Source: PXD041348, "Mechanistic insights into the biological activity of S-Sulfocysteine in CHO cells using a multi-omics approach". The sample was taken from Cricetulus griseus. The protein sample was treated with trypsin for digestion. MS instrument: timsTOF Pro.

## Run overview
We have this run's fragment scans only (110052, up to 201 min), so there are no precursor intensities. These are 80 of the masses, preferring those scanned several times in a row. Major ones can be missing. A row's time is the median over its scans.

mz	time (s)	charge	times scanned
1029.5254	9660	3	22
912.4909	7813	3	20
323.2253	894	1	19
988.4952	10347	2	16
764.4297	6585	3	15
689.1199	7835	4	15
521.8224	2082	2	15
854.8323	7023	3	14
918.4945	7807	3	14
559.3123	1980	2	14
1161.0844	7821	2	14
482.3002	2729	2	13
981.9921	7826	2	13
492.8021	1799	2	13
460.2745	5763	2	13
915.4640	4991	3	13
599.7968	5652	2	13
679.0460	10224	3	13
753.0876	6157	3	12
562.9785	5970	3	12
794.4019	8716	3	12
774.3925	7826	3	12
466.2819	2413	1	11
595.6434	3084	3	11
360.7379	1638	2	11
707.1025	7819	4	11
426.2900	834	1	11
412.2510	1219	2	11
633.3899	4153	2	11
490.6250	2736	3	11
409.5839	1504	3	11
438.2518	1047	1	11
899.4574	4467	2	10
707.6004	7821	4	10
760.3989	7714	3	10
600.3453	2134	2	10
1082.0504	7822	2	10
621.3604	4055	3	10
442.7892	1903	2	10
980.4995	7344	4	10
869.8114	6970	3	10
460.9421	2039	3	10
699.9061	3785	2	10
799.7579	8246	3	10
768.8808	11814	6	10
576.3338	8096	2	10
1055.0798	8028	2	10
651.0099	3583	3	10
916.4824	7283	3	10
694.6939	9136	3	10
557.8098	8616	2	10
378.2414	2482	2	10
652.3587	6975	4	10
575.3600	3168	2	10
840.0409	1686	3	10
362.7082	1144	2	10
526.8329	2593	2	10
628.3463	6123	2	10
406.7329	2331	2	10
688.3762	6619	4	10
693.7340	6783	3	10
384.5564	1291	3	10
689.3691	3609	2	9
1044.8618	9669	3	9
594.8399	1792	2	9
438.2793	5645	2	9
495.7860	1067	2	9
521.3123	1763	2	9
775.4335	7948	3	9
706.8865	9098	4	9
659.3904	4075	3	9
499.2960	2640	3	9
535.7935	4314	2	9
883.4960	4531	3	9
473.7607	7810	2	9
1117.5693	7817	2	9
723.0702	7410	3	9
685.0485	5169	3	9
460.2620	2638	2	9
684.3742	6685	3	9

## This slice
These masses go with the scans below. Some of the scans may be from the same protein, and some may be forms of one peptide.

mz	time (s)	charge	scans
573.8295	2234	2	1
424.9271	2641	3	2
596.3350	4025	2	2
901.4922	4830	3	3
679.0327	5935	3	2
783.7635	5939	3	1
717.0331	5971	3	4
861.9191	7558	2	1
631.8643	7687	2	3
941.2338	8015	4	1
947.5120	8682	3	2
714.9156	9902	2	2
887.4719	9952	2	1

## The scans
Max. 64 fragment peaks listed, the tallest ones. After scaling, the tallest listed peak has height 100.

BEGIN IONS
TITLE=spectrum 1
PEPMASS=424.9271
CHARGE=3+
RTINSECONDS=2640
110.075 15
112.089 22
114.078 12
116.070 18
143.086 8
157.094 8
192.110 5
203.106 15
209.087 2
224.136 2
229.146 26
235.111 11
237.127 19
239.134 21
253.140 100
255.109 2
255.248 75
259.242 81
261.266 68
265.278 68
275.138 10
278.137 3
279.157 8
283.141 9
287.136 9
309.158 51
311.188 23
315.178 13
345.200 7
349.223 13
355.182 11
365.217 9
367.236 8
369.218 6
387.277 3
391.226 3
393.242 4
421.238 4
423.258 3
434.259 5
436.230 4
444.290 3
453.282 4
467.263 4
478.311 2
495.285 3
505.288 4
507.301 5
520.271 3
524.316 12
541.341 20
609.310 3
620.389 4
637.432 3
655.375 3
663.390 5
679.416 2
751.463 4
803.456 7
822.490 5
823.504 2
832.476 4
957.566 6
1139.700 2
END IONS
Matched peaks: 387.277 (y3 +VLR), 444.290 (y4 +G), 541.341 (y5 +P), 349.223 (y6²⁺ +R), 434.259 (b1 +[+304.2071]-E), 505.288 (b2 +A), 524.316 (y5-NH3), 751.463 (y7-NH3), 822.490 (y8-NH3)
Peptide: [+304.2071]-EAARPGVLR
Posterior probability: 90%
Source protein: 2-aminoethanethiol dioxygenase (A0A8C2LD26)

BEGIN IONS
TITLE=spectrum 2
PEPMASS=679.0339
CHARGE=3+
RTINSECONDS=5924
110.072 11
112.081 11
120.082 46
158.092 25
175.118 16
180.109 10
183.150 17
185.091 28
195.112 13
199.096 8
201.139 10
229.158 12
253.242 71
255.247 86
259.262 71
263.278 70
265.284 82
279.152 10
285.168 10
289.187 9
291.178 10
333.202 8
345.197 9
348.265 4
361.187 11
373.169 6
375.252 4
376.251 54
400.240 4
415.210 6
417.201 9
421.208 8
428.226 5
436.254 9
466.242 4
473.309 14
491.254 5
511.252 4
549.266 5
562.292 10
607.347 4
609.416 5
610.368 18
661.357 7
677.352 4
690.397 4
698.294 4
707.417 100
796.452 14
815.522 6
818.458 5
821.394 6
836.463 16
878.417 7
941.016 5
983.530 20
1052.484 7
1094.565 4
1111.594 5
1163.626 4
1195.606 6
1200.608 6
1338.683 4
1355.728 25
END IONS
Matched peaks: 175.118 (y1 +R), 610.368 (y5), 707.417 (y6 +P), 836.463 (y7 +E), 983.530 (y8 +F), 1111.594 (y9 +Q), 376.251 (b1 +[+304.2071]-A), 473.309 (b2 +P), 796.452 (b5 +PPE), 158.092 (y1-NH3), 690.397 (y6-NH3), 818.458 (y7-H2O), 1094.565 (y9-NH3), 421.208 (internal PPPE), 436.254 (internal PPLQ), 549.266 (internal PPPEQ), 120.082 (Imm-F)
Peptide: [+304.2071]-APPPEQQFEPPLQPR
Posterior probability: 99%
Source protein: 2-aminoethanethiol dioxygenase (A0A8C2LD26)

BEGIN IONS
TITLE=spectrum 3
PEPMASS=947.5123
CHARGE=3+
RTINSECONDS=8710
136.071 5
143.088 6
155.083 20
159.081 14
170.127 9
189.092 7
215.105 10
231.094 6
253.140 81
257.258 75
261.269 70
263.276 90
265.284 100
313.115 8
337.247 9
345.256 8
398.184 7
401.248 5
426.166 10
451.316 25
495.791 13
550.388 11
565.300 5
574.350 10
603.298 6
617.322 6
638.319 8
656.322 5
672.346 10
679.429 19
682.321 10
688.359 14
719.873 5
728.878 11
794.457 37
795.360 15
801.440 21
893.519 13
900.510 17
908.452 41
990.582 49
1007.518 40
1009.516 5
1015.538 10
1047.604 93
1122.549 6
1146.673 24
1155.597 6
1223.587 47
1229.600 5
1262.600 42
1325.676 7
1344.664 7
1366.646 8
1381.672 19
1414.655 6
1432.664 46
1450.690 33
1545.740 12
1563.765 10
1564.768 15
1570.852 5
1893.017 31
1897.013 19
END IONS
Matched peaks: -
Peptide: no confident match

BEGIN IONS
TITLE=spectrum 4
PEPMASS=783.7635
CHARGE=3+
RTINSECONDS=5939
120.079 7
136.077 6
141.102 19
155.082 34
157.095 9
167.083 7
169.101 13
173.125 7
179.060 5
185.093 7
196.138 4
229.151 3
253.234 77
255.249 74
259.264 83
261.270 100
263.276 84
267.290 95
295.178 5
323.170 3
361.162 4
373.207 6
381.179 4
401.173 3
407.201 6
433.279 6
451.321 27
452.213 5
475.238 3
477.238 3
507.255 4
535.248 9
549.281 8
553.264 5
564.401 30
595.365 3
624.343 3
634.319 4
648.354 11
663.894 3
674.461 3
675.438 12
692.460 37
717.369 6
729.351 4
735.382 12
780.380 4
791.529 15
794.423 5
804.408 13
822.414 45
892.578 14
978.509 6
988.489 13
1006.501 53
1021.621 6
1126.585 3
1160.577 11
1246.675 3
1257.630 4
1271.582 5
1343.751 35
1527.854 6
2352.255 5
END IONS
Matched peaks: 451.321 (y1 +K[+304.2071]), 564.401 (y2 +L), 692.460 (y3 +Q), 791.529 (y4 +V), 892.578 (y5 +T), 1021.621 (y6 +E), 595.365 (y8²⁺ +PA), 1527.854 (y12), 549.281 (b2 +[+304.2071]-ED), 648.354 (b3 +V), 735.382 (b4 +S), 822.414 (b5 +S), 1006.501 (b7 +PS), 1160.577 (b9 +PG), 1257.630 (b10 +P), 675.438 (y3-NH3), 717.369 (b4-H2O), 804.408 (b5-H2O), 988.489 (b7-H2O), 794.423 (a5), 978.509 (a7), 323.170 (internal PGPA), 452.213 (internal PGPAE), 507.255 (internal PSPGPA), 553.264 (internal PGPAET)
Peptide: [+304.2071]-EDVSSPSPGPAETVQLK[+304.2071]
Posterior probability: 99%
Source protein: Y+L amino acid transporter 2 (Slc7a6, G3HKV8)

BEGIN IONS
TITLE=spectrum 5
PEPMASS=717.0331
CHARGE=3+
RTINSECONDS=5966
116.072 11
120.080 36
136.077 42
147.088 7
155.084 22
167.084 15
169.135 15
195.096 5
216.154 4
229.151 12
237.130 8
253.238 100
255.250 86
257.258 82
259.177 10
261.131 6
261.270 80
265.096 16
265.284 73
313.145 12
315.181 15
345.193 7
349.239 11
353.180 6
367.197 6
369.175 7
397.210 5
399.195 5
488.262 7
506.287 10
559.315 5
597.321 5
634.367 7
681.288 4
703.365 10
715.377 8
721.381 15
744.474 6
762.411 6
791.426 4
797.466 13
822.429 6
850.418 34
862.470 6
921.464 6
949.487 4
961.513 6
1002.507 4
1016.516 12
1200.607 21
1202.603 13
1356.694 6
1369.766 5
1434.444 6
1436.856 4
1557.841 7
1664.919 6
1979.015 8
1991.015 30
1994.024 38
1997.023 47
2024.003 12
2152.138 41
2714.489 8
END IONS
Matched peaks: 715.377 (y6), 1016.516 (y9 +PGF), 1200.607 (y11 +PS), 506.287 (b3 +[+304.2071]-GGS), 721.381 (b6 +AGS), 850.418 (b7 +E), 949.487 (b8 +V), 559.315 (b4-H2O), 703.365 (b6-H2O), 822.429 (a7), 120.080 (Imm-F)
Peptide: [+304.2071]-GGSAGSEVPSPGFPENLSR
Posterior probability: 90%
Source protein: 2-aminoethanethiol dioxygenase (A0A8C2LD26)

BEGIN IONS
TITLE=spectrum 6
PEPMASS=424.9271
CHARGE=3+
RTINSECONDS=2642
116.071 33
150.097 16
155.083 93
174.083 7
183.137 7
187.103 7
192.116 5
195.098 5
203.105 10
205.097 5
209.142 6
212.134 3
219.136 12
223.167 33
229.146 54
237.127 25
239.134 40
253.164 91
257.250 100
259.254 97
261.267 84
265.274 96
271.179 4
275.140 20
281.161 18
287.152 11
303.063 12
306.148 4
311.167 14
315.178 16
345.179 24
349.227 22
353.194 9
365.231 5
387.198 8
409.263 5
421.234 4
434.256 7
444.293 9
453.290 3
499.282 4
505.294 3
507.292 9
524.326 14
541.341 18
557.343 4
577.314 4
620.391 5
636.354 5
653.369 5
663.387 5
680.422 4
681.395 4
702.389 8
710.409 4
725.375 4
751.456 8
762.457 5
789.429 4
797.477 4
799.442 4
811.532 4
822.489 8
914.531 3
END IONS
Same precursor as scan 1 and at about the same time. Shared peaks include that scan's b1, b2, y4, y5 and y6²⁺.
Matched peaks: 444.293 (y4), 541.341 (y5 +P), 271.179 (y5²⁺), 349.227 (y6²⁺ +R), 434.256 (b1 +[+304.2071]-E), 505.294 (b2 +A), 680.422 (y6-NH3), 751.456 (y7-NH3), 822.489 (y8-NH3)
Peptide: [+304.2071]-EAARPGVLR
Posterior probability: 90%
Source protein: 2-aminoethanethiol dioxygenase (A0A8C2LD26)

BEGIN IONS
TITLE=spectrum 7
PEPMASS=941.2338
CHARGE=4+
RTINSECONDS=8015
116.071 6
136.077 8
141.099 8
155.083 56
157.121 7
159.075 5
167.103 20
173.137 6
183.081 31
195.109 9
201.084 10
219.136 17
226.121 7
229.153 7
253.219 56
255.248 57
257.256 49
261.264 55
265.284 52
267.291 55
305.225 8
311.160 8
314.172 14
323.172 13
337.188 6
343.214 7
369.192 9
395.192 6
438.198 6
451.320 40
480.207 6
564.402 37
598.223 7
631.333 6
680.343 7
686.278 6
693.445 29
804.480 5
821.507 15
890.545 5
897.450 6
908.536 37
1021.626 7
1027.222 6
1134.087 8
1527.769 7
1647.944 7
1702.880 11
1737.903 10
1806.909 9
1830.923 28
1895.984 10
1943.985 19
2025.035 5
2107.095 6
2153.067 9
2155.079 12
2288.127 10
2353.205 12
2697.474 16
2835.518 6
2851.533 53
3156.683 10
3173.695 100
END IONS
Matched peaks: 451.320 (y1 +K[+304.2071]), 564.402 (y2 +I), 693.445 (y3 +E), 821.507 (y4 +Q), 908.536 (y5 +S), 1021.626 (y6 +L), 2697.474 (y24), 2851.533 (y26 +PG), 3173.695 (y30), 201.084 (b2 +[+42.0106]-SA), 314.172 (b3 +L), 686.278 (b6 +C[+57.0215]DP), 804.480 (y4-NH3), 3156.683 (y30-NH3), 226.121 (internal PGA), 323.172 (internal PPGA), 337.188 (internal PAPA)
Peptide: [+42.0106]-SALC[+57.0215]DPPGAPGPPGPAPATHGPAPLSAQELSQEIK[+304.2071]
Posterior probability: 90%
Source protein: Integrator complex subunit 5 (Ints5, G3I063)

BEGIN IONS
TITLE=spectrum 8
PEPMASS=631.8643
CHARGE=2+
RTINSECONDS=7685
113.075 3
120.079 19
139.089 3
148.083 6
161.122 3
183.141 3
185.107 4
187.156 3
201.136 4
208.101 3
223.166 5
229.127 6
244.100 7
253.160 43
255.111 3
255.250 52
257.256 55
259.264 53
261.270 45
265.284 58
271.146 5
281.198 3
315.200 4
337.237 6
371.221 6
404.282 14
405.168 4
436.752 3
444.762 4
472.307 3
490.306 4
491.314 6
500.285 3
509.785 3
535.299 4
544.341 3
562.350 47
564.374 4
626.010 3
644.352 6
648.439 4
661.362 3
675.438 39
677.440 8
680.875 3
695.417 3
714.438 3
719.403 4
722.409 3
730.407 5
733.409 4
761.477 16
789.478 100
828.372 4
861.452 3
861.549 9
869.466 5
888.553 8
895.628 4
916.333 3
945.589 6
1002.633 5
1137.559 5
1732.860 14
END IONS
Matched peaks: 404.282 (b1 +[+304.2071]-V), 491.314 (b2 +S), 562.350 (b3 +A), 675.438 (b4 +L), 789.478 (b5 +N), 888.553 (b6 +V), 544.341 (b3-H2O)
Peptide: [+304.2071]-VSALNVLQD
Posterior probability: 95%
Source protein: Calcium-binding mitochondrial carrier protein Aralar1 isoform X2 (Slc25a12, A0A8C2LM56)

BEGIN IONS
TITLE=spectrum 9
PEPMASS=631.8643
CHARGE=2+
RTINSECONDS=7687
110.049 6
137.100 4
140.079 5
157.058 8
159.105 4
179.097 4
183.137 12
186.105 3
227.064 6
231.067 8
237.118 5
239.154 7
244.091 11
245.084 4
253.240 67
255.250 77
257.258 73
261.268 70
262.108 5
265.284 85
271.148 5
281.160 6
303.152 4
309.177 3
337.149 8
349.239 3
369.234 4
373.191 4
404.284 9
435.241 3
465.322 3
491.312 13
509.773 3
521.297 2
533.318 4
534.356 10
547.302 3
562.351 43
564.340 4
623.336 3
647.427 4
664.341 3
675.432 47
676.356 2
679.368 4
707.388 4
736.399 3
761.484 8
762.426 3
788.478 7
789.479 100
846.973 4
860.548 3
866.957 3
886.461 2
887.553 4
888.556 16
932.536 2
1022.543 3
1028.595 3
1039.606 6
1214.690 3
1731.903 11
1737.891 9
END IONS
Same precursor as scan 8 and at about the same time. The peaks in common include scan 8's b1, b2, b3, b4, b5 and b6.
Matched peaks: 262.108 (y2 +QD), 404.284 (b1 +[+304.2071]-V), 491.312 (b2 +S), 562.351 (b3 +A), 675.432 (b4 +L), 789.479 (b5 +N), 888.556 (b6 +V), 244.091 (y2-H2O), 534.356 (a3), 761.484 (a5), 860.548 (a6)
Peptide: [+304.2071]-VSALNVLQD
Posterior probability: 99%
Source protein: Calcium-binding mitochondrial carrier protein Aralar1 isoform X2 (Slc25a12, A0A8C2LM56)

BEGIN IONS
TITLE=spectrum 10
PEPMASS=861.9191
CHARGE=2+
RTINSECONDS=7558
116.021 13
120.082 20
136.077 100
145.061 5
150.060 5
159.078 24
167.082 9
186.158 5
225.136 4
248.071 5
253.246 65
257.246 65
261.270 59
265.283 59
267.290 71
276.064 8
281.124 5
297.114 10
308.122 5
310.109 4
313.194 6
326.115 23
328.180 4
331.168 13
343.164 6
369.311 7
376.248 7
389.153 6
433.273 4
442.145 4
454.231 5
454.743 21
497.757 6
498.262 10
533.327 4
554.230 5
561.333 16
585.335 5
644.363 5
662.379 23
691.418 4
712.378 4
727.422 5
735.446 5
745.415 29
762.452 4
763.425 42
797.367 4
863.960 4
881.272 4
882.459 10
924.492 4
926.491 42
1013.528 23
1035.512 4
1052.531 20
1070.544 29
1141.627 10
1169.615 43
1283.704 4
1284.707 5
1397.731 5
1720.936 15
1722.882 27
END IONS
Matched peaks: 326.115 (y2 +C[+57.0215]F), 554.230 (y4 +ID), 376.248 (b1 +[+304.2071]-A), 433.273 (b2 +G), 561.333 (b3 +Q), 662.379 (b4 +T), 763.425 (b5 +T), 926.491 (b6 +Y), 1013.528 (b7 +S), 1070.544 (b8 +G), 1169.615 (b9 +V), 1397.731 (b11 +ID), 644.363 (b4-H2O), 745.415 (b5-H2O), 1052.531 (b8-H2O), 145.061 (internal SG), 248.071 (internal DC[+57.0215]-CO), 276.064 (internal DC[+57.0215]), 308.122 (internal YSG), 120.082 (Imm-F), 136.077 (Imm-Y)
Peptide: [+304.2071]-AGQTTYSGVIDC[+57.0215]F
Posterior probability: 99%
Source protein: Calcium-binding mitochondrial carrier protein Aralar1 isoform X2 (Slc25a12, A0A8C2LM56)

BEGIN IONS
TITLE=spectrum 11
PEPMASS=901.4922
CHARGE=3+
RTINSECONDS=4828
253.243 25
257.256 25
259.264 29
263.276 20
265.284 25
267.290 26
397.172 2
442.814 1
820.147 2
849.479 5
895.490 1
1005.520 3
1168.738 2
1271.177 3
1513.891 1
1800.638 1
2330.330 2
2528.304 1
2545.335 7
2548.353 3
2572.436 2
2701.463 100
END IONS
Matched peaks: 1168.738 (y5), 1513.891 (y8 +TED), 849.479 (y10²⁺ +PS), 2330.330 (y13 +EAK[+304.2071]), 1005.520 (b6), 895.490 (precursor-H2O³⁺)
Peptide: [+42.0106]-SDQEAK[+304.2071]PSTEDLGDK[+304.2071]K[+304.2071]
Posterior probability: 90%
Source protein: Small ubiquitin-related modifier (Sumo1, A0A8C2MDN9)

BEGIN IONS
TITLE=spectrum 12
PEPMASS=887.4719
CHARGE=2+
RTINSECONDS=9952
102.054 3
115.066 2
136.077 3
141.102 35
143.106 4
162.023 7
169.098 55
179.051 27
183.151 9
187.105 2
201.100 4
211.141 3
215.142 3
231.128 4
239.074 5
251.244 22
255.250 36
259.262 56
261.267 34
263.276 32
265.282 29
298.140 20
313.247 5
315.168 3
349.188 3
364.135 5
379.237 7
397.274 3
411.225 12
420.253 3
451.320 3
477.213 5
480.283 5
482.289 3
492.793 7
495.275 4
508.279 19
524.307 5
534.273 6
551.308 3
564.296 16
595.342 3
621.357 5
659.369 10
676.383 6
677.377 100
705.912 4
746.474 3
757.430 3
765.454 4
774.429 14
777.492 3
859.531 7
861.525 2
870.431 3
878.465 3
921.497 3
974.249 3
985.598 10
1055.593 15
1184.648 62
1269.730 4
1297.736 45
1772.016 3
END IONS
Matched peaks: 179.051 (y1 +C[+57.0215]), 364.135 (y4 +AGG), 477.213 (y5 +L), 564.296 (b3 +[+304.2071]-DGS), 677.377 (b4 +I), 774.429 (b5 +P), 1055.593 (b8 +LPA), 1184.648 (b9 +E), 1297.736 (b10 +I), 659.369 (b4-H2O), 1269.730 (a10), 878.465 (precursor-H2O²⁺), 298.140 (internal PAE), 379.237 (internal PLPA), 411.225 (internal LPAE), 508.279 (internal PLPAE), 524.307 (internal PAEIL), 595.342 (internal PAEILA), 621.357 (internal PLPAEI), 102.054 (Imm-E)
Peptide: [+304.2071]-DGSIPLPAEILAGGC[+57.0215]
Posterior probability: 99%
Source protein: Calcium-binding mitochondrial carrier protein Aralar1 isoform X2 (Slc25a12, A0A8C2LM56)

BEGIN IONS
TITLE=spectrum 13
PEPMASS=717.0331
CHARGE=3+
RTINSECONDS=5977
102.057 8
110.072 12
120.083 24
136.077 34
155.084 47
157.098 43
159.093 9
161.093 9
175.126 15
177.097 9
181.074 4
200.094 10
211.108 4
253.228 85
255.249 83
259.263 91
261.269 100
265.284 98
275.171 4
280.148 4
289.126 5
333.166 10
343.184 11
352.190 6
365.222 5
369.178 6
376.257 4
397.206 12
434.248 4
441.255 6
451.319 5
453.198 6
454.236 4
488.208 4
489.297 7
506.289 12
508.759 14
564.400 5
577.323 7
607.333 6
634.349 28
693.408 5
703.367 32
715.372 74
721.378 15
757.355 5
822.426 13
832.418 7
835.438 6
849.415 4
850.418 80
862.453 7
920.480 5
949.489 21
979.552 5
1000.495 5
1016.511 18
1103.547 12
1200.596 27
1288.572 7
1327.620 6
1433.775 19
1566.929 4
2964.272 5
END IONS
The same precursor as scan 5 and at about the same time. Shared peaks include that scan's b3, b6, b7, b8, y6, y9 and y11.
Matched peaks: 715.372 (y6), 1016.511 (y9 +PGF), 508.759 (y9²⁺), 1103.547 (y10 +S), 1200.596 (y11 +P), 506.289 (b3 +[+304.2071]-GGS), 577.323 (b4 +A), 634.349 (b5 +G), 721.378 (b6 +S), 850.418 (b7 +E), 949.489 (b8 +V), 703.367 (b6-H2O), 832.418 (b7-H2O), 822.426 (a7), 120.083 (Imm-F)
Peptide: [+304.2071]-GGSAGSEVPSPGFPENLSR
Posterior probability: 99%
Source protein: 2-aminoethanethiol dioxygenase (A0A8C2LD26)

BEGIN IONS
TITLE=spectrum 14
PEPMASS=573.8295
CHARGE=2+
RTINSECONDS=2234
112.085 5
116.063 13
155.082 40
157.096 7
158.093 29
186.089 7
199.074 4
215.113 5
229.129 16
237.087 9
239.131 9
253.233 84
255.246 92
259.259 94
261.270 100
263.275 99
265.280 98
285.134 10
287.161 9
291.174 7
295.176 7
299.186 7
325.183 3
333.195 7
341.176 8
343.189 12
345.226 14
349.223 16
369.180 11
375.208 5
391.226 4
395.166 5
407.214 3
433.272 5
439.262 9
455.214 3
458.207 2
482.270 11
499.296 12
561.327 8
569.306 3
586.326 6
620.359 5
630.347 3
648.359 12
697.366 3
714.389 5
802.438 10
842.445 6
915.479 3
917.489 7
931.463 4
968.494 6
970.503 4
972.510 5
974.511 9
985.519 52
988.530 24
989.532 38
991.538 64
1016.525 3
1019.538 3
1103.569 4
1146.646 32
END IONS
Matched peaks: 345.226 (y3 +LGR), 499.296 (y5 +PG), 586.326 (y6 +S), 714.389 (y7 +Q), 433.272 (b1 +[+304.2071]-Q), 561.327 (b2 +Q), 648.359 (b3 +S), 802.438 (b5 +PG), 158.093 (y1-NH3), 215.113 (y2-NH3), 482.270 (y5-NH3), 569.306 (y6-NH3), 697.366 (y7-NH3), 630.347 (b3-H2O), 620.359 (a3), 1146.646 (precursor), 112.085 (Imm-R-NH3)
Peptide: [+304.2071]-QQSPGLGR
Posterior probability: 55%
Source protein: Calcium-binding mitochondrial carrier protein Aralar1 isoform X2 (Slc25a12, A0A8C2LM56), if the peptide is right

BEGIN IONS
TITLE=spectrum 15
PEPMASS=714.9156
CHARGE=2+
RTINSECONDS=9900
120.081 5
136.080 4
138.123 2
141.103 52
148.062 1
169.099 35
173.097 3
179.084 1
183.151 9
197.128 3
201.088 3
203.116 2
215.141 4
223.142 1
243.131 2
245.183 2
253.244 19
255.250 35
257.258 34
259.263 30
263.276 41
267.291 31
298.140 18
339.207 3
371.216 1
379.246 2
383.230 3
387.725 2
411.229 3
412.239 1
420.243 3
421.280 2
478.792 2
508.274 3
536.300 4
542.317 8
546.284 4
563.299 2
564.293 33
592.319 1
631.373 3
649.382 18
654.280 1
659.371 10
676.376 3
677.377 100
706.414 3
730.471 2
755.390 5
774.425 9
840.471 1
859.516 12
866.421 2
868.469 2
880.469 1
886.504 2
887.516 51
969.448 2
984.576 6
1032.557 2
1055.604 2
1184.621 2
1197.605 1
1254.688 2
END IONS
Relative to scan 12, the neutral mass is about 345.11 Da lighter. The peaks in common include that scan's b3, b4, b5 and b8.
Matched peaks: 245.183 (y2 +IL), 542.317 (y5 +PAE), 420.243 (b1 +[+304.2071]-D), 564.293 (b3 +GS), 677.377 (b4 +I), 774.425 (b5 +P), 887.516 (b6 +L), 984.576 (b7 +P), 1055.604 (b8 +A), 546.284 (b3-H2O), 659.371 (b4-H2O), 536.300 (a3), 649.382 (a4), 859.516 (a6), 706.414 (precursor-NH3²⁺), 298.140 (internal PAE), 421.280 (internal IPLP), 508.274 (internal PLPAE)
Peptide: [+304.2071]-DGSIPLPAEIL
Posterior probability: 99%
Source protein: Calcium-binding mitochondrial carrier protein Aralar1 isoform X2 (Slc25a12, A0A8C2LM56)

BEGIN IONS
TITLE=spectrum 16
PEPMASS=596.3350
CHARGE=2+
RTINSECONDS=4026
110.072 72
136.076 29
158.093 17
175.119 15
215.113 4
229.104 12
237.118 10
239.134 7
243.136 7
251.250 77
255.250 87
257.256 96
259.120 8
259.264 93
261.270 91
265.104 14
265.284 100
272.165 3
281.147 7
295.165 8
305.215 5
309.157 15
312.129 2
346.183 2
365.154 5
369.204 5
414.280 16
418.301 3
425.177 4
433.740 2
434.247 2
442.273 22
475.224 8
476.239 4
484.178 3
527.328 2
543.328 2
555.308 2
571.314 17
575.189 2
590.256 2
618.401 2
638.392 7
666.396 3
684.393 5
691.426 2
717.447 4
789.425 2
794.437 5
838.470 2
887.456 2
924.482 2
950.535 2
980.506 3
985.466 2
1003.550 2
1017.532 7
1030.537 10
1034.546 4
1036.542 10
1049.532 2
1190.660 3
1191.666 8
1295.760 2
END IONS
Matched peaks: 175.119 (y1 +R), 346.183 (y3 +NG), 475.224 (y4 +E), 590.256 (y5 +D), 418.301 (b1 +[+304.2071]-L), 717.447 (b4 +LAD), 158.093 (y1-NH3), 215.113 (y2-NH3), 1191.666 (precursor), 305.215 (intact tag)
Peptide: [+304.2071]-LLADENGR
Posterior probability: 75%
Source protein: Calcium-binding mitochondrial carrier protein Aralar1 isoform X2 (Slc25a12, A0A8C2LM56), if the peptide is right

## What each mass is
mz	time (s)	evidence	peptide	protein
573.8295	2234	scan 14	[+304.2071]-QQSPGLGR (uncertain)	Slc25a12, if the peptide is right
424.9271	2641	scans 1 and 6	[+304.2071]-EAARPGVLR	2-aminoethanethiol dioxygenase (A0A8C2LD26)
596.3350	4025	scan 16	[+304.2071]-LLADENGR (uncertain)	Slc25a12, if the peptide is right
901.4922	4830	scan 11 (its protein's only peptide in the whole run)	[+42.0106]-SDQEAK[+304.2071]PSTEDLGDK[+304.2071]K[+304.2071]	Sumo1 (rests on one peptide)
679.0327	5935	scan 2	[+304.2071]-APPPEQQFEPPLQPR	2-aminoethanethiol dioxygenase (A0A8C2LD26)
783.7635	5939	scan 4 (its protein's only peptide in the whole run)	[+304.2071]-EDVSSPSPGPAETVQLK[+304.2071]	Slc7a6 (rests on one peptide)
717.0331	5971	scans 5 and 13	[+304.2071]-GGSAGSEVPSPGFPENLSR	2-aminoethanethiol dioxygenase (A0A8C2LD26)
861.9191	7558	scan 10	[+304.2071]-AGQTTYSGVIDC[+57.0215]F	Slc25a12
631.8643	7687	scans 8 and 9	[+304.2071]-VSALNVLQD	Slc25a12
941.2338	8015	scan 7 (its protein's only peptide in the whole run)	[+42.0106]-SALC[+57.0215]DPPGAPGPPGPAPATHGPAPLSAQELSQEIK[+304.2071]	Ints5 (rests on one peptide)
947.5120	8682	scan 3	unlabelled	-
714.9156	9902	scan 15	[+304.2071]-DGSIPLPAEIL	Slc25a12
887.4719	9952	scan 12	[+304.2071]-DGSIPLPAEILAGGC[+57.0215]	Slc25a12

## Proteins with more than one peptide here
- Scans 1, 2, 5, 6 and 13: 3 peptides of 2-aminoethanethiol dioxygenase (A0A8C2LD26). These scans cover residues 23-41, 134-148 and 151-159 of its 258 residues.
- Scans 8, 9, 10, 12 and 15: 4 peptides of Calcium-binding mitochondrial carrier protein Aralar1 isoform X2 (Slc25a12, A0A8C2LM56). These scans cover residues 421-435, 466-474 and 552-564 of its 679 residues. Scans 14 and 16 may belong here too.